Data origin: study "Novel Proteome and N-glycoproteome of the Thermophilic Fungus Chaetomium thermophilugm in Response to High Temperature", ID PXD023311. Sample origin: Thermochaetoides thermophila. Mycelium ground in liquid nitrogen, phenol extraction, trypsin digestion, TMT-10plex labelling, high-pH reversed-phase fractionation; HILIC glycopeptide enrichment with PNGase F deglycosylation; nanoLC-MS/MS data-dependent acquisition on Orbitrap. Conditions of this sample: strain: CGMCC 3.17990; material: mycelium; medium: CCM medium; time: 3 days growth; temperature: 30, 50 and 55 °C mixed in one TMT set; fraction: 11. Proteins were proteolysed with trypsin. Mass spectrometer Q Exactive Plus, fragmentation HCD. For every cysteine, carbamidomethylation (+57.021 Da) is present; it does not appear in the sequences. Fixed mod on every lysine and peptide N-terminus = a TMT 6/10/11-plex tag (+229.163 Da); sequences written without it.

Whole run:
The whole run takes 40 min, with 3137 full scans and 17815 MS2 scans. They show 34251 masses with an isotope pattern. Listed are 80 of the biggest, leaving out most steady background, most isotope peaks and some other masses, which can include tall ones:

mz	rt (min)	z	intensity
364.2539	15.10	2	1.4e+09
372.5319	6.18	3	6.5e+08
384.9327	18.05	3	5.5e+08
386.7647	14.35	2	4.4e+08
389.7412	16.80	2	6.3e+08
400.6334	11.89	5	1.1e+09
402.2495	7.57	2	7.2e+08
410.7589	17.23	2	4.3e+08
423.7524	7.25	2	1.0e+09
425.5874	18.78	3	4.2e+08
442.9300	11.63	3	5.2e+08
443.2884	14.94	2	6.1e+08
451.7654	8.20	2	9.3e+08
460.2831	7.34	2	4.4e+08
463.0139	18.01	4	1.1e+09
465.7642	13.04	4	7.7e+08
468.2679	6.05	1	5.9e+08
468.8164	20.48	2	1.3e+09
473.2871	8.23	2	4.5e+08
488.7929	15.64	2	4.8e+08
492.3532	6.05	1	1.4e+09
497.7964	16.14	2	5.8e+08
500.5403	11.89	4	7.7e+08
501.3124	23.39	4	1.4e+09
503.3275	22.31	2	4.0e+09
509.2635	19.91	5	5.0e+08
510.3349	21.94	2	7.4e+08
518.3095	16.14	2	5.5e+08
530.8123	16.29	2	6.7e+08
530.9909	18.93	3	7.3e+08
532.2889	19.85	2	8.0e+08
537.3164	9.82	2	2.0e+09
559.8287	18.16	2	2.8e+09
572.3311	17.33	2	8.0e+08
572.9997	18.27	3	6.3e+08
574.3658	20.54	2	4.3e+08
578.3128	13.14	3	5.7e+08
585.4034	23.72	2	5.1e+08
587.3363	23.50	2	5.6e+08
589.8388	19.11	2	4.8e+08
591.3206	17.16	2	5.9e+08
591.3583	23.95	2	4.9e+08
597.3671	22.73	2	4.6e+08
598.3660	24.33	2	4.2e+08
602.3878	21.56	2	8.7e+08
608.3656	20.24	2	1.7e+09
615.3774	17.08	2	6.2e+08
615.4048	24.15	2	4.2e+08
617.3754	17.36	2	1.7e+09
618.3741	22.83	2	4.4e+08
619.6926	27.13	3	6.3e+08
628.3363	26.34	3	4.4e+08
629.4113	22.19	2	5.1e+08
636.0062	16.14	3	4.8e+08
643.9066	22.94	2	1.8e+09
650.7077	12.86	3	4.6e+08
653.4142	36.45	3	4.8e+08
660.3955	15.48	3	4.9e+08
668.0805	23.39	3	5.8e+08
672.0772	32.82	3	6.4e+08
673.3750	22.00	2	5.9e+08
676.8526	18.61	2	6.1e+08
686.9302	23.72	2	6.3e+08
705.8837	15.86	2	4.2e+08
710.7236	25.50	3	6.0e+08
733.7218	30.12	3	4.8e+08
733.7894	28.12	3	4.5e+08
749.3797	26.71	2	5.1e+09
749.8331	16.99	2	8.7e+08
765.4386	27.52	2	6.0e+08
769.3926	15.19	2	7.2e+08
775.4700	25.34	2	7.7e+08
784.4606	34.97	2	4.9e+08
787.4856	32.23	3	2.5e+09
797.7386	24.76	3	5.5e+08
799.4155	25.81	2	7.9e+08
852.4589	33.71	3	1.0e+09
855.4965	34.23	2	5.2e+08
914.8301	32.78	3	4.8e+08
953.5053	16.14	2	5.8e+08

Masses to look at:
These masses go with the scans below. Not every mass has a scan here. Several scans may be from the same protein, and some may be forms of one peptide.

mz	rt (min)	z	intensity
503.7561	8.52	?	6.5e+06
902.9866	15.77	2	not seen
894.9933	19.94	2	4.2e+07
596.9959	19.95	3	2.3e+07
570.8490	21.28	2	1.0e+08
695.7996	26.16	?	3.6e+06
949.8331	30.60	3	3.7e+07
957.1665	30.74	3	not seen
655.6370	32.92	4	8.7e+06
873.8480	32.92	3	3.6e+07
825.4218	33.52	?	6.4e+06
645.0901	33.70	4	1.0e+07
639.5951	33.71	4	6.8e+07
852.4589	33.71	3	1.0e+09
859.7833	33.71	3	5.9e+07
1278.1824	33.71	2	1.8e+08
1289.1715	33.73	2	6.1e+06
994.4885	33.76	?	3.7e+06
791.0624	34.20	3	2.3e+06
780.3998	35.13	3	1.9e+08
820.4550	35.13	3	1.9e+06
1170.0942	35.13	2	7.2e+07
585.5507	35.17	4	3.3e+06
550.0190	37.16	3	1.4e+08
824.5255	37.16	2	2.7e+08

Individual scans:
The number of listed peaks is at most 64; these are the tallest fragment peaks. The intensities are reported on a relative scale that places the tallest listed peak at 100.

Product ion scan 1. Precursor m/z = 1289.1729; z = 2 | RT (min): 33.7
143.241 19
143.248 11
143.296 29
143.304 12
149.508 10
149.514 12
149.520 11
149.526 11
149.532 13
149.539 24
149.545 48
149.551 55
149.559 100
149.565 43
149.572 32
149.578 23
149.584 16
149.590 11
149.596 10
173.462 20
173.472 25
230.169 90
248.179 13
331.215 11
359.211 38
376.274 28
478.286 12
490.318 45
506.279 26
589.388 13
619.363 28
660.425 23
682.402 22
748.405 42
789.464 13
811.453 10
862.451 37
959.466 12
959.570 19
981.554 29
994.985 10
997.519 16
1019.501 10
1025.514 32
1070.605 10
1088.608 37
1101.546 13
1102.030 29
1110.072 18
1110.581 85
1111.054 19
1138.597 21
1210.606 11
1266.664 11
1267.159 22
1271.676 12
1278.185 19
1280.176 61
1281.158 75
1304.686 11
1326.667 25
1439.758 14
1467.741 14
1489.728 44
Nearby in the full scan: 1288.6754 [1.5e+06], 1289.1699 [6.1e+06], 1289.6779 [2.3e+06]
Annotated peaks:
* 230.169 = intact tag
* 331.215 = a1+
* 359.211 = b1+
* 376.274 = y1+
* 478.286 = a2+
* 490.318 = y2+
* 506.279 = b2+
* 589.388 = y3+
* 619.363 = b3+
* 660.425 = y4+
* 748.405 = b4+
* 811.453 = y5+
* 862.451 = b5+
* 981.554 = y7+
* 997.519 = a6+
* 1025.514 = b6+
* 1101.546 = y17-NH3++
* 1110.072 = y17++
* 1110.581 = y8+
* 1138.597 = b7+
* 1280.176 = prec-H2O++
* 1326.667 = y10+
* 1439.758 = y11+
* 1467.741 = b10+
Candidate: EFLENYLLTDEGLEAVNK with a sodium ion in place of a proton (+21.982 Da) (unlocalised)
Estimated probability: 0.90
Also possible: none close

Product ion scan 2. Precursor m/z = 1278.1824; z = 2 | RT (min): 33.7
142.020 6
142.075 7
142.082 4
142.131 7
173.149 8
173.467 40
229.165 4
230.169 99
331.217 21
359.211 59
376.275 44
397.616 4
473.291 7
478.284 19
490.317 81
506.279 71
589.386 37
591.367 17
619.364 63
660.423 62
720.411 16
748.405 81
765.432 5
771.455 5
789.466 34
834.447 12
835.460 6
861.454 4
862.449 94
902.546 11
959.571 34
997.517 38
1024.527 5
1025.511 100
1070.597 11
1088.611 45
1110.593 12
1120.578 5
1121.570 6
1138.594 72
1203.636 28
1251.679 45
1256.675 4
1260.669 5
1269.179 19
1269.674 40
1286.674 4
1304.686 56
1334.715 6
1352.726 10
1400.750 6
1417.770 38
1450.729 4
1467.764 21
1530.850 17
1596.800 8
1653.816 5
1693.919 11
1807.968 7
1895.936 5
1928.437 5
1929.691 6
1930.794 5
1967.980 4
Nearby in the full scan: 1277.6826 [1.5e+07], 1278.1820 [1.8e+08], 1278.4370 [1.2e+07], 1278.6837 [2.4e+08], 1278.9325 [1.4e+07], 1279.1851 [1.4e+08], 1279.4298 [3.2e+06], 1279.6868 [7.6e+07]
Against scan 1, the neutral mass is about 21.98 Da lighter. Shared peaks include that scan's b5+, b6+, b7+, b10+, y1+, y2+, y3+ and y4+. Moved by the same mass: that scan's y5+ to 789.466, y7+ to 959.571, y8+ to 1088.611, y10+ to 1304.686, y11+ to 1417.770.
Annotated peaks:
* 230.169 = intact tag
* 331.217 = a1+
* 359.211 = b1+
* 376.275 = y1+
* 473.291 = y2-NH3+
* 478.284 = a2+
* 490.317 = y2+
* 506.279 = b2+
* 589.386 = y3+
* 591.367 = a3+
* 619.364 = b3+
* 660.423 = y4+
* 720.411 = a4+
* 748.405 = b4+
* 771.455 = y5-H2O+
* 789.466 = y5+
* 862.449 = b5+
* 902.546 = y6+
* 959.571 = y7+
* 997.517 = a6+
* 1025.511 = b6+
* 1070.597 = y8-H2O+
* 1088.611 = y8+
* 1110.593 = a7+
* 1120.578 = b7-H2O+
* 1121.570 = b7-NH3+
* 1138.594 = b7+
* 1203.636 = y9+
* 1251.679 = b8+
* 1269.179 = prec-H2O++
* 1269.674 = prec-NH3++
* 1286.674 = y10-H2O+
* 1304.686 = y10+
* 1334.715 = b9-H2O+
* 1352.726 = b9+
* 1400.750 = y11-NH3+
* 1417.770 = y11+
* 1450.729 = b10-NH3+
* 1467.764 = b10+
* 1530.850 = y12+
* 1596.800 = b11+
* 1653.816 = b12+
* 1693.919 = y13+
* 1807.968 = y14+
* 1895.936 = b14+
Candidate: EFLENYLLTDEGLEAVNK
Estimated probability: 0.99
Also possible: none close

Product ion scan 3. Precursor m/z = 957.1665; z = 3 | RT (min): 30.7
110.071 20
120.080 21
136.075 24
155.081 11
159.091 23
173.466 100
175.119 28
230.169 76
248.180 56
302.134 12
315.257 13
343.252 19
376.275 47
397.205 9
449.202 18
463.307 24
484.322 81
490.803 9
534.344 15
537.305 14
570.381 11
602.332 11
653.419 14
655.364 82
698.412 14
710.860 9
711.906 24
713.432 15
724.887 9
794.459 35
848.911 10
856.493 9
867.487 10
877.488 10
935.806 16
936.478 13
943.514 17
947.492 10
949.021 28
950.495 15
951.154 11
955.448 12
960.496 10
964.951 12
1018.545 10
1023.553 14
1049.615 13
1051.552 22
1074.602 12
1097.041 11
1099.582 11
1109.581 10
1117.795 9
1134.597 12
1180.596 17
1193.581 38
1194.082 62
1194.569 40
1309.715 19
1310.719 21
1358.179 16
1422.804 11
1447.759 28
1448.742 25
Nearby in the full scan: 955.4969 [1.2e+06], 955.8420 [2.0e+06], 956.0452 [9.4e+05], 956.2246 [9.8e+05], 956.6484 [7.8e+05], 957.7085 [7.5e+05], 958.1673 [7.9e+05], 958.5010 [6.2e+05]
Annotated peaks:
* 136.075 = imm Y
* 175.119 = y1+
* 230.169 = intact tag
* 315.257 = a1+
* 343.252 = b1+
* 484.322 = y4+
* 602.332 = b4+
* 856.493 = y8+
* 951.154 = prec-H2O+++
Candidate: ISGDQATIQVYEETAGVTVGDPVIR, carrying a sodium ion in place of a proton (+21.982 Da) at an undetermined site
Estimated probability: 0.25
Also possible: IADFPRGSGVYNTVTGRGSLNDTSR - 0.20; something unlisted - 0.55

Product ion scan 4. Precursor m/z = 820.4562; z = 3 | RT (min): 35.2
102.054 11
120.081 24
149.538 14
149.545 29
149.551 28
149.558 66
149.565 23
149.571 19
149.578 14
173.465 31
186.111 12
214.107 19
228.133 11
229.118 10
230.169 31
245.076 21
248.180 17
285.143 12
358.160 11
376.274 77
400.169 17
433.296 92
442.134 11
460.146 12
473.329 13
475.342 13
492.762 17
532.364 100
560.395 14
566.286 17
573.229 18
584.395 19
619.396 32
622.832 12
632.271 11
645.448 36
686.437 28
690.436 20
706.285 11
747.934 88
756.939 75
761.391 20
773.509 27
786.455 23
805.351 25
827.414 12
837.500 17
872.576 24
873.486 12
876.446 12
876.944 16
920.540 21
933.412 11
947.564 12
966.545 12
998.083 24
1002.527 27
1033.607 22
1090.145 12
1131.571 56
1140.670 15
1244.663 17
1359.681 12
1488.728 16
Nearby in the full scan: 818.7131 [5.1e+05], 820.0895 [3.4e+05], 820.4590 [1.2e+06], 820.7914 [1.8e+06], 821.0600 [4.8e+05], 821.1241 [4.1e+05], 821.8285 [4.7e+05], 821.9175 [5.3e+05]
Annotated peaks:
* 102.054 = imm E
* 230.169 = intact tag
* 358.160 = int ELD
* 376.274 = y1+
* 433.296 = y2+
* 532.364 = y3+
* 584.395 = b3+
* 645.448 = y4+
* 773.509 = y5+
* 786.455 = b5+
* 872.576 = y6+
* 873.486 = b6+
* 1002.527 = b7+
* 1131.571 = b8+
* 1244.663 = b9+
* 1359.681 = b10+
* 1488.728 = b11+
Candidate: QLLSDSEELDQ[Deamidated]VVQLVGK
Estimated probability: 0.95
Also possible: none close

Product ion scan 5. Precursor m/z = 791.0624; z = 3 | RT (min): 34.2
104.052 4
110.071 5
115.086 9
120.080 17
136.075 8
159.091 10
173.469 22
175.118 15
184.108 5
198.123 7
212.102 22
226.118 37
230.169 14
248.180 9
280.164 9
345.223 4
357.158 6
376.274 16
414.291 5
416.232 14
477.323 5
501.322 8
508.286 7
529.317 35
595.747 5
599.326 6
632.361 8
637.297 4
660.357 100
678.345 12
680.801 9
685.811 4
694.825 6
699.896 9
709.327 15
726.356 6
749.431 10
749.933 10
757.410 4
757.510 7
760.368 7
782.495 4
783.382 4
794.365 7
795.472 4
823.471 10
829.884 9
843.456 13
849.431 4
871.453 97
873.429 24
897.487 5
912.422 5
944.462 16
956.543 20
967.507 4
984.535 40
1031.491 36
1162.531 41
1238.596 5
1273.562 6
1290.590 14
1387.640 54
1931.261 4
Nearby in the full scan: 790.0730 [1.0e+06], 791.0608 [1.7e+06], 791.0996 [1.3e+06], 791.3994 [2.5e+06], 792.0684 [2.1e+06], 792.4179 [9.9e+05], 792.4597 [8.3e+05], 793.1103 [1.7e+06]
Annotated peaks:
* 104.052 = imm M
* 120.080 = imm F
* 136.075 = imm Y
* 159.091 = imm W
* 175.118 = y1+
* 184.108 = int PN-CO
* 198.123 = int PQ-CO
* 212.102 = int PN
* 226.118 = int PQ
* 230.169 = intact tag
* 345.223 = y3+
* 357.158 = int PQM
* 416.232 = b2+
* 501.322 = a3+
* 508.286 = y4+
* 529.317 = b3+
* 632.361 = a4+
* 660.357 = b4+
* 685.811 = y11-NH3++
* 709.327 = y5-NH3+
* 726.356 = y5+
* 757.410 = b5+
* 843.456 = a6+
* 871.453 = b6+
* 873.429 = y6+
* 944.462 = y7+
* 956.543 = a7+
* 967.507 = b7-NH3+
* 984.535 = b7+
* 1031.491 = y8+
* 1162.531 = y9+
* 1273.562 = y10-NH3+
* 1290.590 = y10+
* 1387.640 = y11+
Candidate: GEIMPNIPQMSAFW[Dioxidation]YAVR
Estimated probability: 0.90
Also possible: none close

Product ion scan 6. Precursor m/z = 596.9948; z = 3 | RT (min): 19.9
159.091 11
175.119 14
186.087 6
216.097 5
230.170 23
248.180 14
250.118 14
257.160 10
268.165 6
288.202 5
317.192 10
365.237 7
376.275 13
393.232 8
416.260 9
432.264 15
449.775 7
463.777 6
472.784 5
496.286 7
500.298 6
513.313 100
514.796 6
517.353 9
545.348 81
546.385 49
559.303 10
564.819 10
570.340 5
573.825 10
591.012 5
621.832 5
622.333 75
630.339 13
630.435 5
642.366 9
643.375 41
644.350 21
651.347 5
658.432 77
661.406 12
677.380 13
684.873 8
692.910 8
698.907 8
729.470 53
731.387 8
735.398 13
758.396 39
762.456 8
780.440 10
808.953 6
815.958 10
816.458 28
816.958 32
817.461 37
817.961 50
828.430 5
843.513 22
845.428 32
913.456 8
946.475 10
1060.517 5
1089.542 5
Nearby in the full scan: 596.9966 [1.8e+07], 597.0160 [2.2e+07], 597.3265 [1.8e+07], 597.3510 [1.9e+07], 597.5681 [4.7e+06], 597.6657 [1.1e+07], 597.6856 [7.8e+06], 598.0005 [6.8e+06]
Annotated peaks:
* 175.119 = y1+
* 186.087 = int AN
* 216.097 = int NT
* 230.170 = intact tag
* 257.160 = y5++
* 268.165 = int PVA
* 317.192 = y3+
* 416.260 = y4+
* 432.264 = b2+
* 496.286 = y5-NH3+
* 513.313 = y5+
* 517.353 = a3+
* 545.348 = b3+
* 630.435 = a4+
* 644.350 = y6+
* 658.432 = b4+
* 729.470 = b5+
* 758.396 = y7+
* 843.513 = b6+
* 845.428 = y8+
* 946.475 = y9+
* 1060.517 = y10+
Candidate: TTLIANTSNMPVAAR
Estimated probability: 0.90
Also possible: none close

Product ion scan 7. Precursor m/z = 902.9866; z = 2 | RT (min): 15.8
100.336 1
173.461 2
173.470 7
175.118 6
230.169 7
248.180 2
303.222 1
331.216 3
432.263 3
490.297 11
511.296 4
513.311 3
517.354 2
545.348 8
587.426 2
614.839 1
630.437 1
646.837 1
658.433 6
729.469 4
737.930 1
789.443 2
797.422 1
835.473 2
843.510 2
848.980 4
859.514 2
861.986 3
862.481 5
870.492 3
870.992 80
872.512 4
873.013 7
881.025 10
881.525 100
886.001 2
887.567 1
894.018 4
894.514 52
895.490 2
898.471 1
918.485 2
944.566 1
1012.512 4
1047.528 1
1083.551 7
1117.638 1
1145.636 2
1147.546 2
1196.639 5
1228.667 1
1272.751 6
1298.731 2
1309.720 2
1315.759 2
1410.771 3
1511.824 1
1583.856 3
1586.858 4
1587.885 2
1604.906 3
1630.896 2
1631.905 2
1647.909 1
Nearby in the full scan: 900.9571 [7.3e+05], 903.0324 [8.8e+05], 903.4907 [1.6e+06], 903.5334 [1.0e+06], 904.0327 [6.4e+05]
Compared with scan 6, the neutral mass is about 16.00 Da heavier. Recurring here: scan 6's b2+, b3+, b4+, b5+, b6+, y1+ and y5+.
Annotated peaks:
* 175.118 = y1+
* 230.169 = intact tag
* 303.222 = a1+
* 331.216 = b1+
* 432.263 = b2+
* 513.311 = y5+
* 517.354 = a3+
* 545.348 = b3+
* 630.437 = a4+
* 658.433 = b4+
* 729.469 = b5+
* 797.422 = y8-CH4SO+
* 843.510 = b6+
* 870.992 = prec-CH4SO++
* 898.471 = y9-CH4SO+
* 944.566 = b7+
* 1012.512 = y10-CH4SO+
* 1083.551 = y11-CH4SO+
* 1117.638 = a9+
* 1145.636 = b9+
* 1147.546 = y11+
* 1196.639 = y12-CH4SO+
* 1228.667 = b10-CH4SO+
* 1309.720 = y13-CH4SO+
* 1410.771 = y14-CH4SO+
Candidate: TTLIANTSNM[Oxidation]PVAAR
Estimated probability: 0.90
Also possible: none close

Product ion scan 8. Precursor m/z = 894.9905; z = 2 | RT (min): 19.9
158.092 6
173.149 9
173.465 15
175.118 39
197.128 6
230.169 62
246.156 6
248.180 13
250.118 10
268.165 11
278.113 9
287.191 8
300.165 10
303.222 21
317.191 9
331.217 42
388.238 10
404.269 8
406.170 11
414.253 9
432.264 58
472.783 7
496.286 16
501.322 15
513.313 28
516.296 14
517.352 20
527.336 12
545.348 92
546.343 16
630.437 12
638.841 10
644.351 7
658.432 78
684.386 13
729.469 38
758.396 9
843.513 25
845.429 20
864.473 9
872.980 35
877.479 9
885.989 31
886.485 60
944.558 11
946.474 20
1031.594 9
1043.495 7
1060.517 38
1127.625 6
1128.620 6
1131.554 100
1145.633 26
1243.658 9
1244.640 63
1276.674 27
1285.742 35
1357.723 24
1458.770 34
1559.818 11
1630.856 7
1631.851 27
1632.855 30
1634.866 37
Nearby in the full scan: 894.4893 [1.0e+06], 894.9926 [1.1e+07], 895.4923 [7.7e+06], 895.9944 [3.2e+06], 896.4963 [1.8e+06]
The same neutral mass as scan 6, in a different charge state and at about the same time. The peaks in common include scan 6's y1+, y3+, y5+, y6+, y7+, y8+, y9+ and y10+.
Annotated peaks:
* 158.092 = y1-NH3+
* 175.118 = y1+
* 197.128 = int PV
* 230.169 = intact tag
* 246.156 = y2+
* 268.165 = int PVA
* 300.165 = y3-NH3+
* 303.222 = a1+
* 317.191 = y3+
* 331.217 = b1+
* 404.269 = a2+
* 414.253 = b2-H2O+
* 432.264 = b2+
* 496.286 = y5-NH3+
* 513.313 = y5+
* 517.352 = a3+
* 527.336 = b3-H2O+
* 545.348 = b3+
* 630.437 = a4+
* 644.351 = y6+
* 658.432 = b4+
* 729.469 = b5+
* 758.396 = y7+
* 843.513 = b6+
* 845.429 = y8+
* 885.989 = prec-H2O++
* 886.485 = prec-NH3++
* 944.558 = b7+
* 946.474 = y9+
* 1031.594 = b8+
* 1043.495 = y10-NH3+
* 1060.517 = y10+
* 1127.625 = b9-H2O+
* 1128.620 = b9-H2O+ M+1
* 1131.554 = y11+
* 1145.633 = b9+
* 1244.640 = y12+
* 1276.674 = b10+
* 1357.723 = y13+
* 1458.770 = y14+
Candidate: TTLIANTSNMPVAAR
Estimated probability: 0.99
Also possible: none close

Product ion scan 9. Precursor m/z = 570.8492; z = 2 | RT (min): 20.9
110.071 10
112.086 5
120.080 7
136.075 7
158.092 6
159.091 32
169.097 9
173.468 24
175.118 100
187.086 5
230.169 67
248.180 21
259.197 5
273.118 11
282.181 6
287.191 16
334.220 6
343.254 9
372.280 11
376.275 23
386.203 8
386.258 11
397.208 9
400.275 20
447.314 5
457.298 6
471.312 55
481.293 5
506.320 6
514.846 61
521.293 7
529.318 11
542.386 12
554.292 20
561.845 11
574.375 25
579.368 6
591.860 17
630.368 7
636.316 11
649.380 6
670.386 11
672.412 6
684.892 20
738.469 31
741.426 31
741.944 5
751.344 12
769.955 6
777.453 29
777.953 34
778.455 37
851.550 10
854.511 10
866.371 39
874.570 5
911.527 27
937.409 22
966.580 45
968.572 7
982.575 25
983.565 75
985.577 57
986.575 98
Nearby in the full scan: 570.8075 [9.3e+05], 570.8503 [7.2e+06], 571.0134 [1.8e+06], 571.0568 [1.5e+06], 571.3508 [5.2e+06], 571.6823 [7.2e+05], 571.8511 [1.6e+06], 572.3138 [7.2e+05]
Annotated peaks:
* 112.086 = imm R-NH3
* 158.092 = y1-NH3+
* 175.118 = y1+
* 230.169 = intact tag
* 259.197 = a1+
* 273.118 = y2-NH3+
* 282.181 = int PAL
* 287.191 = b1+
* 372.280 = a2+
* 386.203 = y3-NH3+
* 397.208 = int PALD
* 400.275 = b2+
* 471.312 = b3+
* 554.292 = y5-NH3+
* 561.845 = prec-H2O++
* 670.386 = y6+
* 738.469 = b6+
* 741.426 = y7+
* 851.550 = b7+
* 854.511 = y8+
* 966.580 = b8+
Candidate: GIAVPALDR
Estimated probability: 0.99
Also possible: none close

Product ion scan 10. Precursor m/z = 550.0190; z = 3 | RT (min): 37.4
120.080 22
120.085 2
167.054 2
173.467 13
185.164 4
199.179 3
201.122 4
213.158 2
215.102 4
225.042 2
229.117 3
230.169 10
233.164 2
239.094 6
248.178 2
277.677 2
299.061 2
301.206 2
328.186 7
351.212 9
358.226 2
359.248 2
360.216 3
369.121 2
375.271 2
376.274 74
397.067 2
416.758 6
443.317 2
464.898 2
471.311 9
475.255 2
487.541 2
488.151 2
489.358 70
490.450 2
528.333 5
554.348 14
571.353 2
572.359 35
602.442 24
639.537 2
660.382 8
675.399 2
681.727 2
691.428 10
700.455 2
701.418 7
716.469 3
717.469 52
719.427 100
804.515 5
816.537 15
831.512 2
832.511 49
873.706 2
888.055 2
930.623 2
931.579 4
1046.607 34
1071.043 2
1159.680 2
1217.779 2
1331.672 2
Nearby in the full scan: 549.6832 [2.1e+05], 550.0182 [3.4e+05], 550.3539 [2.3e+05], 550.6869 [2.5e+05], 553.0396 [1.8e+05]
Annotated peaks:
* 120.080 = imm F
* 185.164 = int LV-CO
* 201.122 = int DL-CO
* 213.158 = int LV
* 215.102 = int VD
* 229.117 = int DL
* 230.169 = intact tag
* 301.206 = b1+
* 328.186 = int LVD
* 358.226 = b2+
* 359.248 = y1-NH3+
* 376.274 = y1+
* 443.317 = a3+
* 471.311 = b3+
* 475.255 = int FLVD
* 489.358 = y2+
* 554.348 = b4-H2O+
* 572.359 = b4+
* 602.442 = y3+
* 691.428 = a5+
* 701.418 = b5-H2O+
* 717.469 = y4+
* 719.427 = b5+
* 804.515 = a6+
* 816.537 = y5+
* 832.511 = b6+
* 931.579 = b7+
* 1046.607 = b8+
* 1159.680 = b9+
Candidate: AGLTFLVDLIK
Estimated probability: 0.99
Also possible: none close

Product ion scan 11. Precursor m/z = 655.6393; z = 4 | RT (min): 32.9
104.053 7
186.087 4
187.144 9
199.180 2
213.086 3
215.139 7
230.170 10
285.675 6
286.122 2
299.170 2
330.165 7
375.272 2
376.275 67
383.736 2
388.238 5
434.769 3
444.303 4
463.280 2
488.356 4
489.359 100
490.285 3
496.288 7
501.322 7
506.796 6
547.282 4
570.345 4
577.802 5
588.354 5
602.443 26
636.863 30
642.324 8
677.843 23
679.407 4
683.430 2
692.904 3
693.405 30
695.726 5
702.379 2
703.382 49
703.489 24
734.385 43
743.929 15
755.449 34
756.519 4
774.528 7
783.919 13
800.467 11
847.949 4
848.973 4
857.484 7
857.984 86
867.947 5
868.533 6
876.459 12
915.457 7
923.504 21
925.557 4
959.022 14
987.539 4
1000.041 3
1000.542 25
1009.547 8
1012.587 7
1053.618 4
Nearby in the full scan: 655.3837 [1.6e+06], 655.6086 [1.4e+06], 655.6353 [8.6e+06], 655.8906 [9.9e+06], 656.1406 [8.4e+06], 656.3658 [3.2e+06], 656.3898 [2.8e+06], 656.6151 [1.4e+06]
Annotated peaks:
* 104.053 = imm M
* 187.144 = int IT-CO
* 213.086 = int DP
* 215.139 = int IT
* 230.170 = intact tag
* 330.165 = int TLD
* 376.275 = y1+
* 388.238 = b2+
* 489.359 = y2+
* 501.322 = b3+
* 570.345 = b4-H2O+
* 588.354 = b4+
* 602.443 = y3+
* 636.863 = b8++
* 683.430 = int PDKI
* 693.405 = b9++
* 703.382 = b5+
* 703.489 = y4+
* 743.929 = b10++
* 756.519 = y5-H2O+
* 774.528 = y5+
* 800.467 = b11++
* 848.973 = b12-H2O++
* 857.984 = b12++
* 915.457 = b7+
* 923.504 = b13++
* 959.022 = b14++
* 1000.542 = b15-H2O++
* 1009.547 = b15++
Candidate: SALSDPDKITLDMATLIK
Estimated probability: 0.90
Also possible: none close

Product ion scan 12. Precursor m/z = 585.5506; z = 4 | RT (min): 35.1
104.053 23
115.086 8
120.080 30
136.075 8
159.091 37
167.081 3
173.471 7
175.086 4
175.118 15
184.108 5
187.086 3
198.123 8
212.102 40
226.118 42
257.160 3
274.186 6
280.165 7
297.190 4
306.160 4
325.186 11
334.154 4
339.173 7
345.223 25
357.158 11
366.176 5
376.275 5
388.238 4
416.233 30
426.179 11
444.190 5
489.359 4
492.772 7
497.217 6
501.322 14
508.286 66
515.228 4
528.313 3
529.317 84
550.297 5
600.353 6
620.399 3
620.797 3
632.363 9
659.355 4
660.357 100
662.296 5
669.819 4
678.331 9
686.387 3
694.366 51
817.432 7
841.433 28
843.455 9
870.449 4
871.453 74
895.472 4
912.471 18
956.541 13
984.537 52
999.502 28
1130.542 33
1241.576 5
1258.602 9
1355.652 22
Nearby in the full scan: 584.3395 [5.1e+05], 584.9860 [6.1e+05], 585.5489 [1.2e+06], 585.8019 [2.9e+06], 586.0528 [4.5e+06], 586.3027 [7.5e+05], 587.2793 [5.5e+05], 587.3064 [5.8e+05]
Relative to scan 5, the neutral mass is about 31.99 Da lighter. Recurring here: scan 5's b2+, b3+, b4+, b6+, b7+, y1+, y3+ and y4+. Shifted by that mass: scan 5's y5+ to 694.366, y6+ to 841.433, y7+ to 912.471, y8+ to 999.502, y9+ to 1130.542.
Annotated peaks:
* 104.053 = imm M
* 120.080 = imm F
* 136.075 = imm Y
* 159.091 = imm W
* 175.118 = y1+
* 184.108 = int PN-CO
* 198.123 = int PQ-CO
* 212.102 = int PN
* 226.118 = int PQ
* 257.160 = y2-NH3+
* 274.186 = y2+
* 306.160 = int FW-CO
* 325.186 = int PNI
* 334.154 = int FW
* 339.173 = y5-NH3++
* 345.223 = y3+
* 357.158 = int PQM
* 388.238 = a2+
* 416.233 = b2+
* 444.190 = int PQMS
* 497.217 = int FWY
* 501.322 = a3+
* 508.286 = y4+
* 515.228 = int PQMSA
* 529.317 = b3+
* 550.297 = int PNIPQ
* 620.797 = y10-H2O++
* 632.363 = a4+
* 660.357 = b4+
* 662.296 = int PQMSAF
* 669.819 = y11-NH3++
* 678.331 = y11++
* 694.366 = y5+
* 841.433 = y6+
* 843.455 = a6+
* 871.453 = b6+
* 912.471 = y7+
* 956.541 = a7+
* 984.537 = b7+
* 999.502 = y8+
* 1130.542 = y9+
* 1241.576 = y10-NH3+
* 1258.602 = y10+
* 1355.652 = y11+
Candidate: GEIMPNIPQMSAFWYAVR
Estimated probability: 0.99
Also possible: none close

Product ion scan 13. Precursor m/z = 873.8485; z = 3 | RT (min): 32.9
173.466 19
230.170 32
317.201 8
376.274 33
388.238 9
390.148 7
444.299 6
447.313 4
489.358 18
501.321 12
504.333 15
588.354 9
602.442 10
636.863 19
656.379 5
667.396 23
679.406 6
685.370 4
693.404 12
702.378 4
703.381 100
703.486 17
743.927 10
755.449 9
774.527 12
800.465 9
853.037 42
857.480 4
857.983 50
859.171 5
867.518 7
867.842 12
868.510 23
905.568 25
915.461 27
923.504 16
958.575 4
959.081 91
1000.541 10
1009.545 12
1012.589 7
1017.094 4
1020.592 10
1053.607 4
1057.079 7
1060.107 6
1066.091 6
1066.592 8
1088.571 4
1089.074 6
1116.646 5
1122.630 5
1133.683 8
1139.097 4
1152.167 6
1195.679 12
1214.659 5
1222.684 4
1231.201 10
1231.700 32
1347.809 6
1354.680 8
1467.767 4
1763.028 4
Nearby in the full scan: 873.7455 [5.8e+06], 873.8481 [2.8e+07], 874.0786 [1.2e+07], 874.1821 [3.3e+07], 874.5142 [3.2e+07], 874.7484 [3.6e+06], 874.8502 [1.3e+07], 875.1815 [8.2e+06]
Same neutral mass as scan 11, at another charge and at about the same time. Recurring here: scan 11's b12++, b13++, b15++, y1+, y2+, y3+, y4+ and y5+.
Annotated peaks:
* 230.170 = intact tag
* 317.201 = b1+
* 376.274 = y1+
* 388.238 = b2+
* 489.358 = y2+
* 501.321 = b3+
* 588.354 = b4+
* 602.442 = y3+
* 636.863 = b8++
* 685.370 = b5-H2O+
* 693.404 = b9++
* 703.381 = b5+
* 703.486 = y4+
* 743.927 = b10++
* 774.527 = y5+
* 800.465 = b11++
* 853.037 = y11++
* 857.983 = b12++
* 867.842 = prec-H2O+++
* 905.568 = y6+
* 915.461 = b7+
* 923.504 = b13++
* 959.081 = y13++
* 1000.541 = b15-H2O++
* 1009.545 = b15++
* 1020.592 = y7+
* 1057.079 = b16-H2O++
* 1060.107 = y15++
* 1066.091 = b16++
* 1066.592 = b16++ M+1
* 1116.646 = y16++
* 1122.630 = b17++
* 1133.683 = y8+
* 1152.167 = y17++
* 1347.809 = y10+
Candidate: SALSDPDKITLDMATLIK
Estimated probability: 0.99
Also possible: none close

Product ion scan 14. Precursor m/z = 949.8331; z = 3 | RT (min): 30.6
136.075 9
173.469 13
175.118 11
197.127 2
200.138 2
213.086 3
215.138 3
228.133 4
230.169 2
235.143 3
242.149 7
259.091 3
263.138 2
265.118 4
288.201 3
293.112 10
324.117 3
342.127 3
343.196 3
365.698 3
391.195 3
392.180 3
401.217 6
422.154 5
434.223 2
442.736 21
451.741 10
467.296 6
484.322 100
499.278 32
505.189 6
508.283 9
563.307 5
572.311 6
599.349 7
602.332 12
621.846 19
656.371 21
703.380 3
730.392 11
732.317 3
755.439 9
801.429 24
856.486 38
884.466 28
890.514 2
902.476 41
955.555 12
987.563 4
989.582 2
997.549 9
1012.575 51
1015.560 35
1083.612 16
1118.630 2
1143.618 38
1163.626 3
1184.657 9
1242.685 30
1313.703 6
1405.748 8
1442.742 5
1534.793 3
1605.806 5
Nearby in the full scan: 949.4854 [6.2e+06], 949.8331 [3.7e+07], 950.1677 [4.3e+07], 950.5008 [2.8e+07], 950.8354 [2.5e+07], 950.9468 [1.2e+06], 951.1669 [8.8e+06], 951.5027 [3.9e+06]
Annotated peaks:
* 136.075 = imm Y
* 175.118 = y1+
* 197.127 = int PV
* 200.138 = int QV-CO
* 213.086 = int DP
* 215.138 = int TI
* 228.133 = int QV
* 230.169 = intact tag
* 235.143 = int VY-CO
* 242.149 = int IQ
* 259.091 = int EE
* 263.138 = int VY
* 265.118 = int YE-CO
* 288.201 = y2+
* 293.112 = int YE
* 343.196 = int TIQ
* 391.195 = int QVY
* 392.180 = int VYE
* 422.154 = int YEE
* 467.296 = y4-NH3+
* 484.322 = y4+
* 599.349 = y5+
* 602.332 = b4+
* 656.371 = y6+
* 730.392 = b5+
* 755.439 = y7+
* 801.429 = b6+
* 856.486 = y8+
* 884.466 = b7-H2O+
* 902.476 = b7+
* 955.555 = y9+
* 987.563 = a8+
* 997.549 = b8-H2O+
* 1012.575 = y10+
* 1015.560 = b8+
* 1083.612 = y11+
* 1143.618 = b9+
* 1184.657 = y12+
* 1242.685 = b10+
* 1313.703 = y13+
* 1405.748 = b11+
* 1442.742 = y14+
* 1534.793 = b12+
* 1605.806 = y15+
Candidate: ISGDQATIQVYEETAGVTVGDPVIR
Estimated probability: 0.99
Also possible: none close

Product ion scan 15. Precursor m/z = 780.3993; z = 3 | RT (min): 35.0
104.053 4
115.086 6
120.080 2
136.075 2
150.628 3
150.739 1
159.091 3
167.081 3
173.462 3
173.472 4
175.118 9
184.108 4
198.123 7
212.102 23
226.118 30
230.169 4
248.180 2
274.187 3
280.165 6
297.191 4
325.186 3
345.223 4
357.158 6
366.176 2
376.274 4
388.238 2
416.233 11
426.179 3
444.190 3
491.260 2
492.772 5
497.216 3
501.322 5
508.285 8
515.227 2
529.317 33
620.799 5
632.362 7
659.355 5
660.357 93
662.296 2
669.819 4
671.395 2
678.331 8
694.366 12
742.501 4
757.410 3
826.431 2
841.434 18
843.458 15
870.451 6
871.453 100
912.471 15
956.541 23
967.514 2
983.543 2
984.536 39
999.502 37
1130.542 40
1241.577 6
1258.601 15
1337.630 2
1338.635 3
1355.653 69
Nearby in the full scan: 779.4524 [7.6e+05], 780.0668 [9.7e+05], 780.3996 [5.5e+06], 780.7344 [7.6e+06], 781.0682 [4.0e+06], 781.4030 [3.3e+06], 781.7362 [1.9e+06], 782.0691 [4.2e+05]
Same neutral mass as scan 12, at another charge and at about the same time. Recurring here: that scan's y5+, y6+, y7+, y8+, y9+, y10+, y11+ and y11++.
Annotated peaks:
* 104.053 = imm M
* 120.080 = imm F
* 136.075 = imm Y
* 159.091 = imm W
* 175.118 = y1+
* 184.108 = int PN-CO
* 198.123 = int PQ-CO
* 212.102 = int PN
* 226.118 = int PQ
* 230.169 = intact tag
* 274.187 = y2+
* 325.186 = int PNI
* 345.223 = y3+
* 357.158 = int PQM
* 388.238 = a2+
* 416.233 = b2+
* 444.190 = int PQMS
* 491.260 = y4-NH3+
* 497.216 = int FWY
* 501.322 = a3+
* 508.285 = y4+
* 515.227 = int PQMSA
* 529.317 = b3+
* 620.799 = y10-H2O++
* 632.362 = a4+
* 660.357 = b4+
* 662.296 = int PQMSAF
* 669.819 = y11-NH3++
* 678.331 = y11++
* 694.366 = y5+
* 757.410 = b5+
* 841.434 = y6+
* 843.458 = a6+
* 871.453 = b6+
* 912.471 = y7+
* 956.541 = a7+
* 967.514 = b7-NH3+
* 984.536 = b7+
* 999.502 = y8+
* 1130.542 = y9+
* 1241.577 = y10-NH3+
* 1258.601 = y10+
* 1338.635 = y11-NH3+
* 1355.653 = y11+
Candidate: GEIMPNIPQMSAFWYAVR
Estimated probability: 0.99
Also possible: none close

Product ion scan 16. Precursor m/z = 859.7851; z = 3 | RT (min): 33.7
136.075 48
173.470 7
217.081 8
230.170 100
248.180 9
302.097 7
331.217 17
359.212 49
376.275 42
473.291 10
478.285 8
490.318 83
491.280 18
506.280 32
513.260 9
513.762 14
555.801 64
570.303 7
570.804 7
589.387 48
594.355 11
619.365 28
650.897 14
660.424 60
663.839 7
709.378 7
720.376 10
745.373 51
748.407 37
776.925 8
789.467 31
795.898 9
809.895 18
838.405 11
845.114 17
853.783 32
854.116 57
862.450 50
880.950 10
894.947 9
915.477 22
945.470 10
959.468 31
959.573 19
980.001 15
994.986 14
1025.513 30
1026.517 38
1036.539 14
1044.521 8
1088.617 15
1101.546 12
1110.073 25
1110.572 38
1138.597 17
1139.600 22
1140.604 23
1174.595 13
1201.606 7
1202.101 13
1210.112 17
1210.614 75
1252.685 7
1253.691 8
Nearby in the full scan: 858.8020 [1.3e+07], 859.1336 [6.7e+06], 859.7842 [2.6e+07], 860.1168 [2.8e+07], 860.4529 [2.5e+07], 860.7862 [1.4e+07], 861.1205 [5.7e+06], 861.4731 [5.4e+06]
Same neutral mass as scan 1, at another charge and at about the same time. A modification may sit on another residue here, which would move the fragments between the two sites. Recurring here: that scan's b5+, b6+, b7+, y1+, y2+, y3+, y4+ and y17++.
Annotated peaks:
* 136.075 = imm Y
* 230.170 = intact tag
* 331.217 = a1+
* 359.212 = b1+
* 376.275 = y1+
* 473.291 = y2-NH3+
* 478.285 = a2+
* 490.318 = y2+
* 506.280 = b2+
* 589.387 = y3+
* 619.365 = b3+
* 660.424 = y4+
* 663.839 = y10++
* 720.376 = y11++
* 748.407 = b4+
* 776.925 = y12++
* 789.467 = y5+
* 853.783 = prec-H2O+++
* 854.116 = prec-NH3+++
* 862.450 = b5+
* 915.477 = y14++
* 959.573 = y7+
* 980.001 = y15++
* 1025.513 = b6+
* 1026.517 = b6+ M+1
* 1036.539 = y16++
* 1088.617 = y8+
* 1110.073 = y17++
* 1110.572 = y17++ M+1
* 1138.597 = b7+
* 1139.600 = b7+ M+1
* 1140.604 = b7+ M+2
Candidate: EFLENYLLTDEGLEAVNK plus a sodium ion in place of a proton (+21.982 Da), site not determined
Estimated probability: 0.90
Also possible: none close

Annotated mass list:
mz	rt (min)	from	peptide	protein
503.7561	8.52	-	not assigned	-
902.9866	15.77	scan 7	TTLIANTSNM[Oxidation]PVAAR	V-type proton ATPase catalytic subunit A (G0S792)
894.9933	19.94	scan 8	TTLIANTSNMPVAAR	V-type proton ATPase catalytic subunit A (G0S792)
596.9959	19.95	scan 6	TTLIANTSNMPVAAR	V-type proton ATPase catalytic subunit A (G0S792)
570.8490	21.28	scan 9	GIAVPALDR	V-type proton ATPase catalytic subunit A (G0S792)
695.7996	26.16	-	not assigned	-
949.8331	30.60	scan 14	ISGDQATIQVYEETAGVTVGDPVIR	V-type proton ATPase catalytic subunit A (G0S792)
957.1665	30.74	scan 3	ISGDQATIQVYEETAGVTVGDPVIR + a sodium ion in place of a proton (+21.982 Da) (site open) (only a guess)	V-type proton ATPase catalytic subunit A (G0S792), if the peptide is right
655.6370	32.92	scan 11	SALSDPDKITLDMATLIK	V-type proton ATPase catalytic subunit A (G0S792)
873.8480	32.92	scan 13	SALSDPDKITLDMATLIK	V-type proton ATPase catalytic subunit A (G0S792)
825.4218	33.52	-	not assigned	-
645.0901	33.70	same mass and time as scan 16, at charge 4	EFLENYLLTDEGLEAVNK + a sodium ion in place of a proton (+21.982 Da) (site open)	malE
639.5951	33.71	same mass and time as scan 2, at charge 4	EFLENYLLTDEGLEAVNK	malE
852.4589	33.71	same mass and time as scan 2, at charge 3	EFLENYLLTDEGLEAVNK	malE
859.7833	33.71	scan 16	EFLENYLLTDEGLEAVNK + a sodium ion in place of a proton (+21.982 Da) (site open)	malE
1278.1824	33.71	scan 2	EFLENYLLTDEGLEAVNK	malE
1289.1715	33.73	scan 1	EFLENYLLTDEGLEAVNK with a sodium ion in place of a proton (+21.982 Da) (unlocalised)	malE
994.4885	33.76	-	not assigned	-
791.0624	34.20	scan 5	GEIMPNIPQMSAFW[Dioxidation]YAVR	malE
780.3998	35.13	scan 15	GEIMPNIPQMSAFWYAVR	malE
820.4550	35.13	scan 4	QLLSDSEELDQ[Deamidated]VVQLVGK	V-type proton ATPase catalytic subunit A (G0S792)
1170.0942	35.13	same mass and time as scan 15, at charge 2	GEIMPNIPQMSAFWYAVR	malE
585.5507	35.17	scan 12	GEIMPNIPQMSAFWYAVR	malE
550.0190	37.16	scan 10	AGLTFLVDLIK	malE
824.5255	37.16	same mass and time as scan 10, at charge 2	AGLTFLVDLIK	malE

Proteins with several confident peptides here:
- Scans 1, 2, 5, 10, 12, 15 and 16: 3 peptides of Maltose/maltodextrin-binding periplasmic protein (malE, P0AEX9, Escherichia coli). These scans cover residues 216-226, 304-321 and 353-370 of its 396 residues.
- Scans 4, 6, 7, 8, 9, 11, 13 and 14: 5 peptides of V-type proton ATPase catalytic subunit A (CTHT_0027860, G0S792, Chaetomium thermophilum). These scans cover residues 256-280, 320-328, 507-521 and 679-714 of its 809 residues. Scan 3 may belong here too.